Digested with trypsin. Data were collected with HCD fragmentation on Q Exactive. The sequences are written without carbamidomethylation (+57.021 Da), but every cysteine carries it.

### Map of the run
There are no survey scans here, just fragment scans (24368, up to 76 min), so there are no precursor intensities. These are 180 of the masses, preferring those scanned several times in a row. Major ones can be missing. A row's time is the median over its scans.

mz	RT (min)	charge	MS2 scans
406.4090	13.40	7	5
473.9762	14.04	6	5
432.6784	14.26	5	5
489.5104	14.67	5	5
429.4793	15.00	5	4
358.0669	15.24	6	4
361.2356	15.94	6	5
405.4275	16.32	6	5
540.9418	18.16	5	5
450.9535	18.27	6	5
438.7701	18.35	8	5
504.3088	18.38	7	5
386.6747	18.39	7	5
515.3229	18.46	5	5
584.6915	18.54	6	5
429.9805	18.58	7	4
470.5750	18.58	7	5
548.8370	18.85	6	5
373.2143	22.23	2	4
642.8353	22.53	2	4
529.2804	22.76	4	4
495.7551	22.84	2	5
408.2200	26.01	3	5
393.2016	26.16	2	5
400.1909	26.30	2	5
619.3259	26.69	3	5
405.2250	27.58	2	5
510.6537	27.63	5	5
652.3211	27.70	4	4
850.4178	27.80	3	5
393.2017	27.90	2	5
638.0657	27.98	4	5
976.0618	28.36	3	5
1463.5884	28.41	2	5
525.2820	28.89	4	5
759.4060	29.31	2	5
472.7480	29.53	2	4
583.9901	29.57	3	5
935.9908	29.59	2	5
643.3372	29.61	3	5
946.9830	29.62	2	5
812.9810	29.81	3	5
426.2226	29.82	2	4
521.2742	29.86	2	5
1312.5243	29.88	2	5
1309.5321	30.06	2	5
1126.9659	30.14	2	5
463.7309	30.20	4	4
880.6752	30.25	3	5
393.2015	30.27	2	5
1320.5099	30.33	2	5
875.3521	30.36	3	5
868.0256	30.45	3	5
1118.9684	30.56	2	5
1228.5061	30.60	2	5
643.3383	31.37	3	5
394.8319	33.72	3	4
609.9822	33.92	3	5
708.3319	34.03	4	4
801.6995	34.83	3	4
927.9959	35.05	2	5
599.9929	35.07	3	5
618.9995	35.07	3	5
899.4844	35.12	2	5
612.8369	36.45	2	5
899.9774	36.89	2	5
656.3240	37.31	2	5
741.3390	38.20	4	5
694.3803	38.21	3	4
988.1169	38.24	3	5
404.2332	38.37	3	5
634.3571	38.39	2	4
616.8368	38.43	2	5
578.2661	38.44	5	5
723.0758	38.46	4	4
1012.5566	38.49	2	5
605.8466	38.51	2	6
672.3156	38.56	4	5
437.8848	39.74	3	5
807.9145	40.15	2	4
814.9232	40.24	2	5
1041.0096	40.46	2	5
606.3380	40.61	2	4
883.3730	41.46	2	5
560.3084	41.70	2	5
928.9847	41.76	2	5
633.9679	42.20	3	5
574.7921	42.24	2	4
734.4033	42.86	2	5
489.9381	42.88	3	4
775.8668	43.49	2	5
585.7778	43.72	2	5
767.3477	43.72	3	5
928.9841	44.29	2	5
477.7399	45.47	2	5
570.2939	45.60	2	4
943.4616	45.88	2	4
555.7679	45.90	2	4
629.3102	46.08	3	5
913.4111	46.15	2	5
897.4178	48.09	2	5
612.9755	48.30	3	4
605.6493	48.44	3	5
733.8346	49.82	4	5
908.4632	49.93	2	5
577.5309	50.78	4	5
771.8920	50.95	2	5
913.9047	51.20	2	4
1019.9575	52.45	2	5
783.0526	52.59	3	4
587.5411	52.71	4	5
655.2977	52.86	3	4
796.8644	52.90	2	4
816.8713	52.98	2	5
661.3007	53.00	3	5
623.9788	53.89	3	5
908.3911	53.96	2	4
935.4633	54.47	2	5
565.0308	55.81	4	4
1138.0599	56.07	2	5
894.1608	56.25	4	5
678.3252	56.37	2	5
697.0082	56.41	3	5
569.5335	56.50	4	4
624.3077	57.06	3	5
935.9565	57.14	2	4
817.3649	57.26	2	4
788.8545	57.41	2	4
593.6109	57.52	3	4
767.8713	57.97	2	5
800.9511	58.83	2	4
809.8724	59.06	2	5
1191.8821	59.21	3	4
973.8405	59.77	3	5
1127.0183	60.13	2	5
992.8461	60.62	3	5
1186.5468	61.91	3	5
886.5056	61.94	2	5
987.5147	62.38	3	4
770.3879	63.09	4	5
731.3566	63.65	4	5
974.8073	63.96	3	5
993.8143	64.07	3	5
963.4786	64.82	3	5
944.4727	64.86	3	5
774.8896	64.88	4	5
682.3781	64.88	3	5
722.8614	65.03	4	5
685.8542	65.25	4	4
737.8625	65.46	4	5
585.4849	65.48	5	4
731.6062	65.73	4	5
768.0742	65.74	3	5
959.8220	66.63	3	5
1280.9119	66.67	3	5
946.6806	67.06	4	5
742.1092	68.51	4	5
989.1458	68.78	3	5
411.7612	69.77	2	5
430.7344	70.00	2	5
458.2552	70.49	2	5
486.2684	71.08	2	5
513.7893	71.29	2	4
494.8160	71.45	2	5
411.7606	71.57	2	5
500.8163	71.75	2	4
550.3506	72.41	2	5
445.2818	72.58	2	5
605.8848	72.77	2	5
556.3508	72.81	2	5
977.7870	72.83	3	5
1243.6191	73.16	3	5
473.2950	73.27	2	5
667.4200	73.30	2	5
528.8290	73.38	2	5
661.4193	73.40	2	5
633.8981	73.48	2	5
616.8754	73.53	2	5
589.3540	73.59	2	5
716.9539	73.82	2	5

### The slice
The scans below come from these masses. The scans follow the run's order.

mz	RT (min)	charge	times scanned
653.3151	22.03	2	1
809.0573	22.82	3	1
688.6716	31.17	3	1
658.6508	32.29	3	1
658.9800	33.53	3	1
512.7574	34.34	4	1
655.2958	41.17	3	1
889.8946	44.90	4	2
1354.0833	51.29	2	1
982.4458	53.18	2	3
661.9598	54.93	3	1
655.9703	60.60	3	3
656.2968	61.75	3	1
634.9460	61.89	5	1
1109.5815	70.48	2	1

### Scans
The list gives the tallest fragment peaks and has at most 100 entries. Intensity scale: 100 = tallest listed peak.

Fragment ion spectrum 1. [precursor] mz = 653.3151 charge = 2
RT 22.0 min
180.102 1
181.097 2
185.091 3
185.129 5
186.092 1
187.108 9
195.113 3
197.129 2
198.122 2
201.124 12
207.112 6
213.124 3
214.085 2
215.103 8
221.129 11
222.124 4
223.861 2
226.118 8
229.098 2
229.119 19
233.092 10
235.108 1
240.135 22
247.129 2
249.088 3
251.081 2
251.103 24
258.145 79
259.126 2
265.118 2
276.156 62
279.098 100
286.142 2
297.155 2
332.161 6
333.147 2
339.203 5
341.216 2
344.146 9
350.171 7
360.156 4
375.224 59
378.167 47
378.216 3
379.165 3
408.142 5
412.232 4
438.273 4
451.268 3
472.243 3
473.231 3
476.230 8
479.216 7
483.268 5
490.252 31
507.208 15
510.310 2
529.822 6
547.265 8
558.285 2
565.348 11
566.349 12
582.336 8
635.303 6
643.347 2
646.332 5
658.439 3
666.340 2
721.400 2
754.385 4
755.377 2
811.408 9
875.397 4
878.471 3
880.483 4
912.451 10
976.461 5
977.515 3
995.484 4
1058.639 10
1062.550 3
Hits: not identified

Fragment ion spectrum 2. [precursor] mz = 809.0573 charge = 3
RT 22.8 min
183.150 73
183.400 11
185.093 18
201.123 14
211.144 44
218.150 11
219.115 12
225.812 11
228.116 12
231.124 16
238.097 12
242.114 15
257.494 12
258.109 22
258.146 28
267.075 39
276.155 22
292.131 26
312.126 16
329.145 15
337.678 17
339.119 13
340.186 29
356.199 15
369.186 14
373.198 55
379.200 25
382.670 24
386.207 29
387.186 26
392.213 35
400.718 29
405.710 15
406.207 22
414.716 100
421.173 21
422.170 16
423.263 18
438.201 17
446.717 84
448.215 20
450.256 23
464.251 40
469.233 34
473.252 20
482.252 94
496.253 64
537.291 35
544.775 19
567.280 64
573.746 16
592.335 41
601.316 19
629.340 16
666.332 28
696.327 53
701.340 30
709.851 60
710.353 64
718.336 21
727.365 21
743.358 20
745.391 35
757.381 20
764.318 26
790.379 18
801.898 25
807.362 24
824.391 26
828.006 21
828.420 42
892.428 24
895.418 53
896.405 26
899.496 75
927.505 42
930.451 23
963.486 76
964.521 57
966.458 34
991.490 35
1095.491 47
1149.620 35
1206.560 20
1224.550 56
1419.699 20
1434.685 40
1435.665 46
Hits:
1. KHRDHAM[Oxidation]VPLEEAAQEYQEK - 99%
Assignments: y2-H2O = 258.146 | y2 = 276.155 | int(AQE) = 329.145 | b5²⁺ = 337.678 | int(PLE) = 340.186 | b6²⁺ = 373.198 | y3-H2O = 386.207 | y3-NH3 = 387.186 | int(QEY) = 421.173 | b7-NH3²⁺ = 438.201 | b7²⁺ = 446.717 | y7²⁺ = 448.215 | int(PLEE) = 469.233 | b8²⁺ = 496.253 | b4 = 537.291 | b9²⁺ = 544.775 | y4 = 567.280 | b10²⁺ = 601.316 | y5 = 696.327 | b6-H2O = 727.365 | b6 = 745.391 | y6-NH3 = 807.362 | y6 = 824.391 | b7 = 892.428 | y7 = 895.418 | y8 = 966.458 | b8 = 991.490 | y9 = 1095.491 | y10 = 1224.550 | y12 = 1434.685

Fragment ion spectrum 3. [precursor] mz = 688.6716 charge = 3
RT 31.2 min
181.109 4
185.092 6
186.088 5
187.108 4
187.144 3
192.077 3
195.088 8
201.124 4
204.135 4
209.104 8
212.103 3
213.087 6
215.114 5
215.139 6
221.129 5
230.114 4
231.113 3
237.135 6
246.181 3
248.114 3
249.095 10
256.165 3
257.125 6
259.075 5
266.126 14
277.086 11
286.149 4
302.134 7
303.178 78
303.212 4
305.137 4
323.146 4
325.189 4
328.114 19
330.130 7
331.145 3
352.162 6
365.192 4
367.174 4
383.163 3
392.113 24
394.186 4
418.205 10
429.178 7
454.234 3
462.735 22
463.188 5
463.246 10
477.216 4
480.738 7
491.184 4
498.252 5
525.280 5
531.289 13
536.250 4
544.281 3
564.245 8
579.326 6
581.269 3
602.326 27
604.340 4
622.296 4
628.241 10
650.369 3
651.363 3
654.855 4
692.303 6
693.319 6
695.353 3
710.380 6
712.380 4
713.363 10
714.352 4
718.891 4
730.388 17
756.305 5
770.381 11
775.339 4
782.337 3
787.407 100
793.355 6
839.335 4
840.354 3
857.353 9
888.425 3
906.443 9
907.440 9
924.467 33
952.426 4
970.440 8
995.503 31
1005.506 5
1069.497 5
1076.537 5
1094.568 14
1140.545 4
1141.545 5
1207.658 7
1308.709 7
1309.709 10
Hits:
1. M[Oxidation]EDVHQTLVAHGQALDAGR - 99%
Assignments: int(AH-CO) = 181.109 | int(GQ) = 186.088 | int(TL-CO) = 187.144 | int(HG) = 195.088 | int(AH) = 209.104 | int(QT-H2O) = 212.103 | b2-CH4SO = 213.087 | y2-NH3 = 215.114 | int(TL) = 215.139 | int(QT) = 230.114 | int(VH) = 237.135 | a2 = 249.095 | int(GQA) = 257.125 | b2-H2O = 259.075 | int(HQ) = 266.126 | b2 = 277.086 | y3-NH3 = 286.149 | y3 = 303.178 | int(HGQ) = 323.146 | b3-CH4SO = 328.114 | int(DVH) = 352.162 | int(VHQ) = 365.192 | int(HQT) = 367.174 | b3 = 392.113 | int(AHGQ) = 394.186 | y4 = 418.205 | b7²⁺ = 429.178 | y9²⁺ = 462.735 | a4 = 463.188 | b4 = 491.184 | y10²⁺ = 498.252 | y5 = 531.289 | b5-CH4SO = 564.245 | y6 = 602.326 | y12²⁺ = 604.340 | b5 = 628.241 | y13²⁺ = 654.855 | b6-CH4SO = 692.303 | y14-NH3²⁺ = 710.380 | y7-H2O = 712.380 | y7-NH3 = 713.363 | y14²⁺ = 718.891 | y7 = 730.388 | b6 = 756.305 | y8-NH3 = 770.381 | y8 = 787.407 | b7-CH4SO = 793.355 | b7-H2O = 839.335 | b7 = 857.353 | y9-H2O = 906.443 | y9-NH3 = 907.440 | y9 = 924.467 | b8-H2O = 952.426 | b8 = 970.440 | y10 = 995.503 | b9-CH4SO = 1005.506 | b9 = 1069.497 | b10-CH4SO = 1076.537 | y11 = 1094.568 | b10 = 1140.545 | b10+i = 1141.545 | y12 = 1207.658 | y13 = 1308.709 | y13+i = 1309.709

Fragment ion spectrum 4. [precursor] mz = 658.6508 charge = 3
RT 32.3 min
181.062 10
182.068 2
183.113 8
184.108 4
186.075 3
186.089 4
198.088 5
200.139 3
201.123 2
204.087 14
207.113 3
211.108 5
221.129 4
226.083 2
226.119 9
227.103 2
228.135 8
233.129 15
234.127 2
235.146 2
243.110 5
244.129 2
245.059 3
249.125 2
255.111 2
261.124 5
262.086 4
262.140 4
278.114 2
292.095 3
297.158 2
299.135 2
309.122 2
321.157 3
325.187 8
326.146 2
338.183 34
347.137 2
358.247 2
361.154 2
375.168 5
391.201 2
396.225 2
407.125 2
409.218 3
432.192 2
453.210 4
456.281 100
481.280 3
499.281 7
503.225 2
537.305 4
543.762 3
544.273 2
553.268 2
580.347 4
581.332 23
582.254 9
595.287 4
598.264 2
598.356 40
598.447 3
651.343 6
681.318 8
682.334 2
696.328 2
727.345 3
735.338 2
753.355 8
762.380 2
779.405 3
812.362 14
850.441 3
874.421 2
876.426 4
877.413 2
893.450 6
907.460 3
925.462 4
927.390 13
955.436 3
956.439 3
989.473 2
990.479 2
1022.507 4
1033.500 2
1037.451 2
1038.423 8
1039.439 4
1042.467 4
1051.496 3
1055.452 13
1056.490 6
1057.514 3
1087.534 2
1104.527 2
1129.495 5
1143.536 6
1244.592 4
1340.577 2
Hits:
1. INPYNGATSYNQNFKDK - 90%
Assignments: a2 = 200.139 | b2-NH3 = 211.108 | b2 = 228.135 | y2-H2O = 244.129 | y2 = 262.140 | b3 = 325.187 | y4 = 537.305 | y5 = 651.343 | y13-NH3²⁺ = 735.338 | y6-NH3 = 762.380 | y6 = 779.405 | y7-NH3 = 876.426 | y7 = 893.450 | y9 = 1143.536 | y10 = 1244.592
Likely also present: NM[Oxidation]QDMVEDYR (2+), giving b2 = 262.086 | y2 = 338.183 | y3 = 453.210 | y4 = 582.254 | y5 = 681.318 | y6 = 812.362 | y7 = 927.390 | y8 = 1055.452

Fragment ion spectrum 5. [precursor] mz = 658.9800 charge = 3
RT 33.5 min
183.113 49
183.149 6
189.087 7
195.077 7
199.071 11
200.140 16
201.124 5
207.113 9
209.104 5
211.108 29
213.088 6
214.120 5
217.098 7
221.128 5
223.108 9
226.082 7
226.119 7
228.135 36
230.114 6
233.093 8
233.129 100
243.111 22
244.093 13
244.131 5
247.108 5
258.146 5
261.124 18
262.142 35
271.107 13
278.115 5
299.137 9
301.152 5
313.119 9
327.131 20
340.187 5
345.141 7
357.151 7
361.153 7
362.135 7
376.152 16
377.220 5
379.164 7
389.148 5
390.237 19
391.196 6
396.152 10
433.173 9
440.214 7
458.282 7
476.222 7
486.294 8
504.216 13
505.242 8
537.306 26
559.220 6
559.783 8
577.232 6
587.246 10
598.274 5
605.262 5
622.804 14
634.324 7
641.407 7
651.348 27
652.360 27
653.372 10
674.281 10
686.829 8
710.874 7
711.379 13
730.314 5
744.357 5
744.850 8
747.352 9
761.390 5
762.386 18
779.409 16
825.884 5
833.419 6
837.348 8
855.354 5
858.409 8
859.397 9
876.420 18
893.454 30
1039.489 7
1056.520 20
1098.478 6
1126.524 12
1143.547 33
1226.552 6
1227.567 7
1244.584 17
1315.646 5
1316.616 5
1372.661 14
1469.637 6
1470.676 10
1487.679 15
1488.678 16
Against scan 4, the neutral mass is about 0.99 Da heavier. Shared peaks include that scan's b2, y2, y4, y5, y6, y7, y9 and y10.
Hits:
1. INPYN[Deamidated]GATSYNQNFKDK - 90%
Assignments: a2 = 200.140 | b2-NH3 = 211.108 | b2 = 228.135 | int(GAT) = 230.114 | int(N[Deamidated]GA) = 244.093 | y2-H2O = 244.131 | y2 = 262.142 | int(N[Deamidated]GAT) = 345.141 | int(NQN) = 357.151 | int(PYN[Deamidated]) = 376.152 | y3 = 390.237 | int(PYN[Deamidated]G) = 433.173 | int(PYN[Deamidated]GA) = 504.216 | int(NFKD) = 505.242 | y4 = 537.306 | int(PYN[Deamidated]GAT) = 605.262 | y10²⁺ = 622.804 | y5-NH3 = 634.324 | y5 = 651.348 | y12²⁺ = 686.829 | y13²⁺ = 744.357 | y6-H2O = 761.390 | y6-NH3 = 762.386 | y6 = 779.409 | y14²⁺ = 825.884 | y7-NH3 = 876.420 | y7 = 893.454 | y8-NH3 = 1039.489 | y8 = 1056.520 | y9-NH3 = 1126.524 | y9 = 1143.547 | y10-NH3 = 1227.567 | y10 = 1244.584 | y11 = 1315.646 | y12 = 1372.661 | y13-NH3 = 1470.676 | y13 = 1487.679 | y13+i = 1488.678

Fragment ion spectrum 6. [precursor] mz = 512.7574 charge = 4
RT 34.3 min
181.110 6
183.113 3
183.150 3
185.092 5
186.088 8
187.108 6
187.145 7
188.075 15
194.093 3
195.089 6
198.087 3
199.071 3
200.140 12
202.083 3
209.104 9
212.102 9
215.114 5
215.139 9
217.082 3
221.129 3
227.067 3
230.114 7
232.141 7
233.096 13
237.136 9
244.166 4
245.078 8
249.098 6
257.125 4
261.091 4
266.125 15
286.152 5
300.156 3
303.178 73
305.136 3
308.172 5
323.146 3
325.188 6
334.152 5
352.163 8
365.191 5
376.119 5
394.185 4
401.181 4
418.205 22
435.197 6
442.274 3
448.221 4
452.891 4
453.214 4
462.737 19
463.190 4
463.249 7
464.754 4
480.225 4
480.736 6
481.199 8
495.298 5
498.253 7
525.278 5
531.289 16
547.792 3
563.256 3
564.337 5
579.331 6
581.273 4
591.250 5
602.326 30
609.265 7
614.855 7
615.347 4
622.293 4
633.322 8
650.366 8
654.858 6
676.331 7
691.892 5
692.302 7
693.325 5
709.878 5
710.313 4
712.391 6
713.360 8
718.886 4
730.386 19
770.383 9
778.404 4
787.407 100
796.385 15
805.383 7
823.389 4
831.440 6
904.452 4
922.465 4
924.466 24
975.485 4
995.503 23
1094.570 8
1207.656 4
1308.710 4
Compared with scan 3, this peptide measures about 15.99 Da lighter. Shared peaks include scan 3's y9²⁺, y10, y10²⁺, y11, y12, y13, y13²⁺ and y14²⁺. Moved by the same mass: that scan's b2 to 261.091, b3 to 376.119.
Hits:
1. MEDVHQTLVAHGQALDAGR - 99%
Assignments: int(AH-CO) = 181.110 | int(GQ) = 186.088 | int(TL-CO) = 187.145 | int(HG) = 195.089 | int(AH) = 209.104 | int(QT-H2O) = 212.102 | y2-NH3 = 215.114 | int(TL) = 215.139 | int(ED-CO) = 217.082 | int(ED-H2O) = 227.067 | int(QT) = 230.114 | y2 = 232.141 | a2 = 233.096 | int(VH) = 237.136 | int(ED) = 245.078 | int(GQA) = 257.125 | b2 = 261.091 | int(HQ) = 266.125 | y3-NH3 = 286.152 | int(ALD) = 300.156 | y3 = 303.178 | int(VAH) = 308.172 | int(HGQ) = 323.146 | int(DVH) = 352.163 | int(VHQ) = 365.191 | b3 = 376.119 | int(AHGQ) = 394.185 | y4-NH3 = 401.181 | y4 = 418.205 | y9²⁺ = 462.737 | y10²⁺ = 498.253 | y15³⁺ = 525.278 | y5 = 531.289 | y11²⁺ = 547.792 | y6 = 602.326 | b11-H2O²⁺ = 622.293 | y13²⁺ = 654.858 | y14-H2O²⁺ = 709.878 | y7-NH3 = 713.360 | y14²⁺ = 718.886 | y7 = 730.386 | y8-NH3 = 770.383 | y15-H2O²⁺ = 778.404 | y8 = 787.407 | y9 = 924.466 | y10 = 995.503 | y11 = 1094.570 | y12 = 1207.656 | y13 = 1308.710

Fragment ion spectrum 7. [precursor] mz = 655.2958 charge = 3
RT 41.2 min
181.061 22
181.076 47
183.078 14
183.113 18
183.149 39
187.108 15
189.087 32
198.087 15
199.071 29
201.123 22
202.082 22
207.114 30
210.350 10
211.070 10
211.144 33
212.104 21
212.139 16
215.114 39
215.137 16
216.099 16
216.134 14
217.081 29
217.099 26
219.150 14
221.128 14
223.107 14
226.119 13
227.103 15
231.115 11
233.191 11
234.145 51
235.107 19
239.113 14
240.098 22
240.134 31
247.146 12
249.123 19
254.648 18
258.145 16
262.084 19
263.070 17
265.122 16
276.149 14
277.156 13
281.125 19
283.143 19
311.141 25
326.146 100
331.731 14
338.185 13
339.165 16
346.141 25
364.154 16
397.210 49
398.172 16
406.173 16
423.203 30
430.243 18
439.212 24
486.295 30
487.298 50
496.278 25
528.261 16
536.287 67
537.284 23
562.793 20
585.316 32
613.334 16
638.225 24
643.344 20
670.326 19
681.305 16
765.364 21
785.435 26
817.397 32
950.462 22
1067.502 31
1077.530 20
Hits:
1. NT[Dehydrated]QPIM[Oxidation]DTDGSYFVYSK - 50%
2. NTQPIM[Oxidation]D[Dehydrated]TDGSYFVYSK - 10%
3. NTQPIM[Oxidation]DTD[Dehydrated]GSYFVYSK - 10%
4. NTQPIM[Oxidation]DT[Dehydrated]DGSYFVYSK - 5%
Assignments for the first candidate: b2-NH3 = 181.061 | b2 = 198.087 | y2-H2O = 216.134 | y2 = 234.145 | b3 = 326.146 | y3 = 397.210 | int(SYF) = 398.172 | b4-NH3 = 406.173 | b4 = 423.203 | y4 = 496.278 | b5 = 536.287 | y5 = 643.344 | y8 = 950.462

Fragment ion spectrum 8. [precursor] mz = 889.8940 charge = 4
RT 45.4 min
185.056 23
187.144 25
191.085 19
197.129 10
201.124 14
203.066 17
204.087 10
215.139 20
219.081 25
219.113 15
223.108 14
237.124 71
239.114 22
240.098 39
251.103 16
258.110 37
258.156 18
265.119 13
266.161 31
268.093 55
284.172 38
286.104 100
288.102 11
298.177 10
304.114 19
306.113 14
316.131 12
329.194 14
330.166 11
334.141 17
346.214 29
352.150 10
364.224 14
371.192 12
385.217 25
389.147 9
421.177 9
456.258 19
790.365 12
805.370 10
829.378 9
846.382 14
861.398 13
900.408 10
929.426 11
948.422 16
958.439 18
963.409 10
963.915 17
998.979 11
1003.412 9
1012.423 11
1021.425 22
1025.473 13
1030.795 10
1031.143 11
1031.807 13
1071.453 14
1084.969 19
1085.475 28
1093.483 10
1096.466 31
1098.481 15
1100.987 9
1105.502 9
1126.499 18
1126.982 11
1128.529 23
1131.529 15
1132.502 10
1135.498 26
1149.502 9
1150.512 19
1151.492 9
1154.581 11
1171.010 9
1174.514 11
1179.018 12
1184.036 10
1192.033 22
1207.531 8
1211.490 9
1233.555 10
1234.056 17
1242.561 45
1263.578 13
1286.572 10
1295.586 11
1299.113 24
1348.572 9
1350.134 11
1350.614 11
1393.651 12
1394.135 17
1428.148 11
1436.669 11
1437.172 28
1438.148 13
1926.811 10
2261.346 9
Hits:
1. DSTYSMSSTLTLTKDEYERHN[Deamidated]SYTCEATHK - 95%
Assignments: b2-H2O = 185.056 | b2 = 203.066 | y2-H2O = 266.161 | y2 = 284.172 | b3-H2O = 286.104 | int(SMS-H2O) = 288.102 | b3 = 304.114 | int(SMS) = 306.113 | int(STY-H2O) = 334.141 | int(STY) = 352.150 | y3 = 385.217 | y4 = 456.258 | y7 = 846.382 | y15²⁺ = 963.409 | y15²⁺+i = 963.915 | y16-NH3²⁺ = 1012.423 | y26³⁺ = 1030.795 | y17²⁺ = 1084.969 | y17²⁺+i = 1085.475 | y9 = 1096.466 | y18-H2O²⁺ = 1126.499 | y18-NH3²⁺ = 1126.982 | y18²⁺ = 1135.498 | b11 = 1174.514 | y19²⁺ = 1192.033 | y10 = 1211.490 | y20-H2O²⁺ = 1233.555 | y20-NH3²⁺ = 1234.056 | y20²⁺ = 1242.561 | y21²⁺ = 1299.113 | y11 = 1348.572 | y24-NH3²⁺ = 1428.148 | y24²⁺ = 1436.669 | y24²⁺+i = 1437.172

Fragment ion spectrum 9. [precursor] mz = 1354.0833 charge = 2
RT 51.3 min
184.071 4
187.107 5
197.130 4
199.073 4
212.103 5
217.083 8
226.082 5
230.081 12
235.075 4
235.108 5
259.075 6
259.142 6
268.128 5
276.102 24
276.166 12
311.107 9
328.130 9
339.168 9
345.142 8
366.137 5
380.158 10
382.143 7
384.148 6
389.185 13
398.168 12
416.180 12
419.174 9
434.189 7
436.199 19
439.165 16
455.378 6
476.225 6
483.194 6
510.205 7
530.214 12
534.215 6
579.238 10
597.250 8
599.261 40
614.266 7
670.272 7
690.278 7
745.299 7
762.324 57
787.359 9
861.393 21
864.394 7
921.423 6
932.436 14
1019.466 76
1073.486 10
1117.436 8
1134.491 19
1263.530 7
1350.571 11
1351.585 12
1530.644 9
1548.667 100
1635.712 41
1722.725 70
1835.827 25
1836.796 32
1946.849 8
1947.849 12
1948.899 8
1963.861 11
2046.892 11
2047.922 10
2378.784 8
Hits:
1. SSSTAYM[Oxidation]QLSSPTSEDSAVYYCTR - 99%
Assignments: int(SE-H2O) = 199.073 | int(SE) = 217.083 | int(AY) = 235.108 | y2-NH3 = 259.142 | int(M[Oxidation]Q) = 276.102 | y2 = 276.166 | int(YM[Oxidation]) = 311.107 | b4-H2O = 345.142 | int(AYM[Oxidation]) = 382.143 | int(M[Oxidation]QL) = 389.185 | b5-H2O = 416.180 | y3-NH3 = 419.174 | b5 = 434.189 | y3 = 436.199 | int(YM[Oxidation]Q) = 439.165 | int(TAYM[Oxidation]) = 483.194 | int(AYM[Oxidation]Q) = 510.205 | int(PTSED) = 530.214 | b6-H2O = 579.238 | b6 = 597.250 | y4 = 599.261 | y5-NH3 = 745.299 | y5 = 762.324 | y6 = 861.393 | y7 = 932.436 | y8 = 1019.466 | y9 = 1134.491 | y10 = 1263.530 | y11 = 1350.571 | y11+i = 1351.585 | y13-H2O = 1530.644 | y13 = 1548.667 | y14 = 1635.712 | y15 = 1722.725 | y16 = 1835.827 | y17-NH3 = 1946.849 | y17-NH3+i = 1947.849 | y17 = 1963.861

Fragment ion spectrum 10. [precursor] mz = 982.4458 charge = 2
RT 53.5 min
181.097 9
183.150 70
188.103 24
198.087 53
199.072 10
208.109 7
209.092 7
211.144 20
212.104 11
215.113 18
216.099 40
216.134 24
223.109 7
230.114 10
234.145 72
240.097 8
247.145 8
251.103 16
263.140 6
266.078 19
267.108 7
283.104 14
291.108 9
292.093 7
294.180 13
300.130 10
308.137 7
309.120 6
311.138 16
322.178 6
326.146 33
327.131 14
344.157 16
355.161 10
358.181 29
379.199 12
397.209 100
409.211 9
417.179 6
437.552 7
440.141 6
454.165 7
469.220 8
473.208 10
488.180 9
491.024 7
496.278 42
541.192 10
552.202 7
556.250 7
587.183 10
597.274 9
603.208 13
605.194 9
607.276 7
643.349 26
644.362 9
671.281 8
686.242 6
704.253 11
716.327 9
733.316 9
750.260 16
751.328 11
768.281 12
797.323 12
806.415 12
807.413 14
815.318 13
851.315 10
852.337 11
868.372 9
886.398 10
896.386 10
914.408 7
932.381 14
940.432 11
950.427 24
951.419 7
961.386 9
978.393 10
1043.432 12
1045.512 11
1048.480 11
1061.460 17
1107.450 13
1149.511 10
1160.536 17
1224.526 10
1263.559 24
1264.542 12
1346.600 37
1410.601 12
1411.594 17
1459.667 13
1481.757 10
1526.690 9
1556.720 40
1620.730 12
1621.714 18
Hits:
1. NTQPIM[Oxidation]D[Dehydrated]TDGSYFVYSK - 45%
2. NTQPIM[Oxidation]DTD[Dehydrated]GSYFVYSK - 25%
3. NTQPIM[Oxidation]DT[Dehydrated]DGSYFVYSK - 15%
4. NTQPIM[Oxidation]DTDGS[Dehydrated]YFVYSK - 5%
Assignments for the first candidate: a2 = 188.103 | b2-H2O = 198.087 | b2-NH3 = 199.072 | b2 = 216.099 | y2-H2O = 216.134 | y2 = 234.145 | b3-H2O = 326.146 | b3-NH3 = 327.131 | b3 = 344.157 | int(PIM[Oxidation]) = 358.181 | y3-H2O = 379.199 | y3 = 397.209 | y4 = 496.278 | int(PIM[Oxidation]D[Dehydrated]T) = 556.250 | y5 = 643.349 | y6 = 806.415 | b9-CH4SO = 950.427 | y10-NH3 = 1149.511 | y11 = 1263.559 | y12-CH4SO = 1346.600 | y12 = 1410.601 | y12+i = 1411.594 | y14 = 1620.730

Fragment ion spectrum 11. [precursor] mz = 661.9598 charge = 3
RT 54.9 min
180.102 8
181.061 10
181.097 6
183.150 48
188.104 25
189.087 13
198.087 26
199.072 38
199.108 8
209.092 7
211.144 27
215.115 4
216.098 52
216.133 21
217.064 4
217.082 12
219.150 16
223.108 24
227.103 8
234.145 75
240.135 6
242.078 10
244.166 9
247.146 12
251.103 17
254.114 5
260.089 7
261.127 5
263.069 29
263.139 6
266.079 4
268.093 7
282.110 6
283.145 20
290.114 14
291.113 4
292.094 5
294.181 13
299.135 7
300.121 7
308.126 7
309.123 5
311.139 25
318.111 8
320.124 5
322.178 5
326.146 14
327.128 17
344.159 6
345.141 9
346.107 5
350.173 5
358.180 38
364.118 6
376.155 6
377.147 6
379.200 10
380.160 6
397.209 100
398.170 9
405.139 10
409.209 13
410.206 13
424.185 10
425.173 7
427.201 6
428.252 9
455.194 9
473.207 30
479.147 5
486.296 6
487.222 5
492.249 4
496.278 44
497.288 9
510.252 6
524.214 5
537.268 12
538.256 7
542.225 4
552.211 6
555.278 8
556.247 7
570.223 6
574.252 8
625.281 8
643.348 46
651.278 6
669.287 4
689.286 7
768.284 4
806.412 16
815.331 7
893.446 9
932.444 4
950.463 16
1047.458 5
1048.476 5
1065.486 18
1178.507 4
Hits:
1. NTQ[Deamidated]PIM[Oxidation]DTDGSYFVYSK with an M+1 precursor - 45%
2. N[Deamidated]TQPIM[Oxidation]DTDGSYFVYSK with an M+1 precursor - 40%
Assignments for the first candidate: int(PI-CO) = 183.150 | a2 = 188.104 | int(DT-CO) = 189.087 | b2-H2O = 198.087 | b2-NH3 = 199.072 | y3²⁺ = 199.108 | int(PI) = 211.144 | b2 = 216.098 | y2-H2O = 216.133 | int(DT) = 217.082 | int(FV-CO) = 219.150 | int(SY-CO) = 223.108 | int(Q[Deamidated]P) = 227.103 | y2 = 234.145 | int(DGS-H2O) = 242.078 | int(FV) = 247.146 | int(SY) = 251.103 | int(DGS) = 260.089 | int(IM[Oxidation]) = 261.127 | int(M[Oxidation]D) = 263.069 | int(VY) = 263.139 | int(YF-CO) = 283.145 | int(GSY-H2O) = 290.114 | int(GSY) = 308.126 | int(YF) = 311.139 | y5²⁺ = 322.178 | b3-H2O = 327.128 | b3 = 345.141 | int(M[Oxidation]DT-H2O) = 346.107 | int(VYS) = 350.173 | int(PIM[Oxidation]) = 358.180 | int(M[Oxidation]DT) = 364.118 | int(IM[Oxidation]D) = 376.155 | y3-H2O = 379.200 | int(SYF-H2O) = 380.160 | y3 = 397.209 | int(SYF) = 398.170 | int(YFV) = 410.206 | b4-H2O = 424.185 | int(GSYF) = 455.194 | int(PIM[Oxidation]D) = 473.207 | int(M[Oxidation]DTD) = 479.147 | int(Q[Deamidated]PIM[Oxidation]) = 487.222 | y4 = 496.278 | b5-H2O = 537.268 | b5-NH3 = 538.256 | b5 = 555.278 | int(PIM[Oxidation]DT) = 574.252 | y5 = 643.348 | int(PIM[Oxidation]DTD) = 689.286 | y6 = 806.412 | y7 = 893.446 | y8-H2O = 932.444 | y8 = 950.463 | y9 = 1065.486

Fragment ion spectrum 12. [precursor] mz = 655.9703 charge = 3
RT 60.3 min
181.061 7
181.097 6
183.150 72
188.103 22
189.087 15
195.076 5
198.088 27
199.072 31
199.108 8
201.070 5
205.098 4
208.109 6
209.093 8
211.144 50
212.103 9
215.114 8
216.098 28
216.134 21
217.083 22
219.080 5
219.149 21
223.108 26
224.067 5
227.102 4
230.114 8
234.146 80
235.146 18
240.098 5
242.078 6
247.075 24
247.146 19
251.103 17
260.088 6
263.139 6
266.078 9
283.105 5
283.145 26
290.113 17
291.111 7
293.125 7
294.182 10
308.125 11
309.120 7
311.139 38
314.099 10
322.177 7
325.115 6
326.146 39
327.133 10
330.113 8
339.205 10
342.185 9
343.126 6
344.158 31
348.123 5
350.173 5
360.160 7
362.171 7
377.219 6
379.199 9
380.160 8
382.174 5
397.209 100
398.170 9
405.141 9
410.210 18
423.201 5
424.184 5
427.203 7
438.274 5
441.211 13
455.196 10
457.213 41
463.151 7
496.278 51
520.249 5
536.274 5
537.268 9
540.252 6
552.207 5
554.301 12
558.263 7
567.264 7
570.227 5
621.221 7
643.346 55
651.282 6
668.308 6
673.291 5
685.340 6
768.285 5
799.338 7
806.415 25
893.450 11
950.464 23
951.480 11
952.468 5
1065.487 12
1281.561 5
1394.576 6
Hits:
1. NTQPIMDTDGSYFVYSK - 99%
Assignments: int(PI-CO) = 183.150 | a2 = 188.103 | int(DT-CO) = 189.087 | b2-H2O = 198.088 | b2-NH3 = 199.072 | y3²⁺ = 199.108 | int(PI) = 211.144 | int(TQ-H2O) = 212.103 | b2 = 216.098 | y2-H2O = 216.134 | int(DT) = 217.083 | int(MD-CO) = 219.080 | int(FV-CO) = 219.149 | int(SY-CO) = 223.108 | int(TQ) = 230.114 | y2 = 234.146 | int(VY-CO) = 235.146 | int(DGS-H2O) = 242.078 | int(MD) = 247.075 | int(FV) = 247.146 | int(SY) = 251.103 | int(DGS) = 260.088 | int(VY) = 263.139 | int(YF-CO) = 283.145 | int(GSY-H2O) = 290.113 | int(GSY) = 308.125 | int(YF) = 311.139 | y5²⁺ = 322.177 | b3-H2O = 326.146 | b3-NH3 = 327.133 | int(MDT-H2O) = 330.113 | int(QPI) = 339.205 | int(PIM) = 342.185 | b3 = 344.158 | int(MDT) = 348.123 | int(VYS) = 350.173 | int(IMD) = 360.160 | y3-H2O = 379.199 | int(SYF-H2O) = 380.160 | y3 = 397.209 | int(SYF) = 398.170 | int(YFV) = 410.210 | b4-H2O = 423.201 | b4-NH3 = 424.184 | b4 = 441.211 | int(GSYF) = 455.196 | int(PIMD) = 457.213 | int(MDTD) = 463.151 | y4 = 496.278 | b5-NH3 = 537.268 | b5 = 554.301 | int(PIMDT) = 558.263 | y5 = 643.346 | b6-NH3 = 668.308 | int(PIMDTD) = 673.291 | b6 = 685.340 | y6 = 806.415 | y7 = 893.450 | y8 = 950.464 | y9 = 1065.487 | y11 = 1281.561

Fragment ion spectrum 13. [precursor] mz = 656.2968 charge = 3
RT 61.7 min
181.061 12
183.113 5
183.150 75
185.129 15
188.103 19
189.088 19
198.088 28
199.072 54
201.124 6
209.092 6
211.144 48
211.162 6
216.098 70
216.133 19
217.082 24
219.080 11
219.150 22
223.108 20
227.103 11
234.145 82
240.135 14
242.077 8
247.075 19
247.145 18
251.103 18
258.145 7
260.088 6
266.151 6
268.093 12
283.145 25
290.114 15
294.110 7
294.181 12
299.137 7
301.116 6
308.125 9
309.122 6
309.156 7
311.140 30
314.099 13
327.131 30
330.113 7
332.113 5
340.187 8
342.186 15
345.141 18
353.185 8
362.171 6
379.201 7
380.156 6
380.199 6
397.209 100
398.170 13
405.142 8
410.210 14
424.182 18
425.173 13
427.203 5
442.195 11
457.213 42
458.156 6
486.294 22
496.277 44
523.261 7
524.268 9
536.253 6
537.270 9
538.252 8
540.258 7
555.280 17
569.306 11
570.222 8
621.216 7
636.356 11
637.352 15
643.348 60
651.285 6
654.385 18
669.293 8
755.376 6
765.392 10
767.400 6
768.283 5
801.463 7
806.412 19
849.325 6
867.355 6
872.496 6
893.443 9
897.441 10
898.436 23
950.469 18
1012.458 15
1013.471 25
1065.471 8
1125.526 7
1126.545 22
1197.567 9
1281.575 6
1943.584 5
Compared with scan 12, the neutral mass is about 0.98 Da heavier. The peaks in common include scan 12's y2, y3, y4, y5, y6, y7, y8 and y11. Moved by the same mass: that scan's b3 to 345.141, b4 to 442.195, b5 to 555.280.
Hits:
1. NTQ[Deamidated]PIMDTDGSYFVYSK - 80%
2. N[Deamidated]TQPIMDTDGSYFVYSK - 20%
Assignments for the first candidate: int(PI-CO) = 183.150 | a2 = 188.103 | int(DT-CO) = 189.088 | b2-H2O = 198.088 | b2-NH3 = 199.072 | int(PI) = 211.144 | b2 = 216.098 | y2-H2O = 216.133 | int(DT) = 217.082 | int(MD-CO) = 219.080 | int(FV-CO) = 219.150 | int(SY-CO) = 223.108 | int(Q[Deamidated]P) = 227.103 | y2 = 234.145 | int(DGS-H2O) = 242.077 | int(MD) = 247.075 | int(FV) = 247.145 | int(SY) = 251.103 | int(DGS) = 260.088 | int(YF-CO) = 283.145 | int(GSY-H2O) = 290.114 | int(GSY) = 308.125 | int(YF) = 311.140 | int(DTD-H2O) = 314.099 | b3-H2O = 327.131 | int(DTD) = 332.113 | int(Q[Deamidated]PI) = 340.187 | int(PIM) = 342.186 | b3 = 345.141 | y3-H2O = 379.201 | y3 = 397.209 | int(SYF) = 398.170 | int(YFV) = 410.210 | b4-H2O = 424.182 | b4-NH3 = 425.173 | b4 = 442.195 | int(PIMD) = 457.213 | y4 = 496.277 | b5-H2O = 537.270 | b5-NH3 = 538.252 | b5 = 555.280 | y5 = 643.348 | b6-NH3 = 669.293 | y6 = 806.412 | y7 = 893.443 | y8 = 950.469 | y11 = 1281.575

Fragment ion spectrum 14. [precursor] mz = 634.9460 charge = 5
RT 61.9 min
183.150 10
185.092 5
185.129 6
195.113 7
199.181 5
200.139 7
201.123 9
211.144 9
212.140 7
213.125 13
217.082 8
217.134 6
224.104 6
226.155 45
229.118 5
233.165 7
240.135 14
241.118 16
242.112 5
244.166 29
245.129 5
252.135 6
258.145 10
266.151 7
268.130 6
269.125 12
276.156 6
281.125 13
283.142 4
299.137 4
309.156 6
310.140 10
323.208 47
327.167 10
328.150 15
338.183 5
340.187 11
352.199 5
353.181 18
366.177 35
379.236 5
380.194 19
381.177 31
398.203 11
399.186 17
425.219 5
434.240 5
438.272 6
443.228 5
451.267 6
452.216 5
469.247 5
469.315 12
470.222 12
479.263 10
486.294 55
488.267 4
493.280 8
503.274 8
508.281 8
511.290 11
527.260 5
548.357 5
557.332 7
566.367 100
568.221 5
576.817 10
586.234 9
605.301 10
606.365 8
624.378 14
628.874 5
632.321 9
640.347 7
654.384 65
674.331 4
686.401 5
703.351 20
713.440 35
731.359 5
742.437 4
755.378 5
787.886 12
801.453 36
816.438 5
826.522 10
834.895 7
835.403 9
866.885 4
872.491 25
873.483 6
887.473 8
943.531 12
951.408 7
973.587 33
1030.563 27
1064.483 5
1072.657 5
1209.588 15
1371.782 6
Hits:
1. IPKPSTPPGSSCPPGNILGGPSVFIFPPKPK - 90%
Assignments: a2 = 183.150 | b2 = 211.144 | int(PGS-H2O) = 224.104 | y2-H2O = 226.155 | int(PGS) = 242.112 | y2 = 244.166 | int(PPG) = 252.135 | int(PGN) = 269.125 | int(GGPS) = 299.137 | int(PKP) = 323.208 | int(TPPG) = 353.181 | int(PPGN) = 366.177 | y4 = 469.315 | int(PPGNI) = 479.263 | int(PKPST) = 511.290 | y5 = 566.367 | b12²⁺ = 605.301 | b6-H2O = 606.365 | b6 = 624.378 | y11²⁺ = 628.874 | y6 = 713.440 | y14²⁺ = 742.437 | b16²⁺ = 787.886 | b8-NH3 = 801.453 | y7 = 826.522 | y8 = 973.587 | y9 = 1072.657 | b12 = 1209.588

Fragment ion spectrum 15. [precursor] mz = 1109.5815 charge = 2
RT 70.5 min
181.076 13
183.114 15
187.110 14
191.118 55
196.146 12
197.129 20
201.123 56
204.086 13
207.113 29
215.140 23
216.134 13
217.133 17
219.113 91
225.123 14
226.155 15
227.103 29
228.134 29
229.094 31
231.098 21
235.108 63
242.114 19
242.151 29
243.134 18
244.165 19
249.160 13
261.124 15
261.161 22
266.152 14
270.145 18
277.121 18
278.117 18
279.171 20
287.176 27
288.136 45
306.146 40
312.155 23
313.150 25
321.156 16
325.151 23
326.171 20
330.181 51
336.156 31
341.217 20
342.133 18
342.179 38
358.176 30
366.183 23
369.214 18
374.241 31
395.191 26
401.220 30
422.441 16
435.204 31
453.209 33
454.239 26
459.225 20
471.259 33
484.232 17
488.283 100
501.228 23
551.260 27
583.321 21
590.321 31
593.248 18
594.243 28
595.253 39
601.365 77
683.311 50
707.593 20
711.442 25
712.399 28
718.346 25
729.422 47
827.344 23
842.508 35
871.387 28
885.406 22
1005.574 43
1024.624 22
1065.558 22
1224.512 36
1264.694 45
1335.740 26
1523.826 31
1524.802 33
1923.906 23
Hits:
1. FAFSLETSASTAYLQINNLK - 90%
Assignments: a2 = 191.118 | b2 = 219.113 | int(AFS-H2O) = 288.136 | int(AFS) = 306.146 | int(TAY) = 336.156 | int(INN) = 342.179 | b3 = 366.183 | y3 = 374.241 | b4-H2O = 435.204 | b4 = 453.209 | y4-NH3 = 471.259 | y4 = 488.283 | y5 = 601.365 | y6-NH3 = 712.399 | y6 = 729.422 | y7 = 842.508 | y8 = 1005.574 | y11 = 1264.694 | y12 = 1335.740 | y14 = 1523.826

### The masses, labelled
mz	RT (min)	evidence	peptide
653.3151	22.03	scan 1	unknown
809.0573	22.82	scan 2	KHRDHAM[Oxidation]VPLEEAAQEYQEK
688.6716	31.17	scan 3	M[Oxidation]EDVHQTLVAHGQALDAGR
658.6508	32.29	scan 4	INPYNGATSYNQNFKDK
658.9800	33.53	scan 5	INPYN[Deamidated]GATSYNQNFKDK
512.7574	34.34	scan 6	MEDVHQTLVAHGQALDAGR
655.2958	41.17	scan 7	NT[Dehydrated]QPIM[Oxidation]DTDGSYFVYSK (site uncertain)
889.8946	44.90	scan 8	DSTYSMSSTLTLTKDEYERHN[Deamidated]SYTCEATHK
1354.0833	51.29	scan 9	SSSTAYM[Oxidation]QLSSPTSEDSAVYYCTR
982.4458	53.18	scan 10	NTQPIM[Oxidation]D[Dehydrated]TDGSYFVYSK (site uncertain)
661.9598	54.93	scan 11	NTQ[Deamidated]PIM[Oxidation]DTDGSYFVYSK with an M+1 precursor (uncertain)
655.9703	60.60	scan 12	NTQPIMDTDGSYFVYSK
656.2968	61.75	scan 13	NTQ[Deamidated]PIMDTDGSYFVYSK (site uncertain)
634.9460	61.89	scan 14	IPKPSTPPGSSCPPGNILGGPSVFIFPPKPK
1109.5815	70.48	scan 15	FAFSLETSASTAYLQINNLK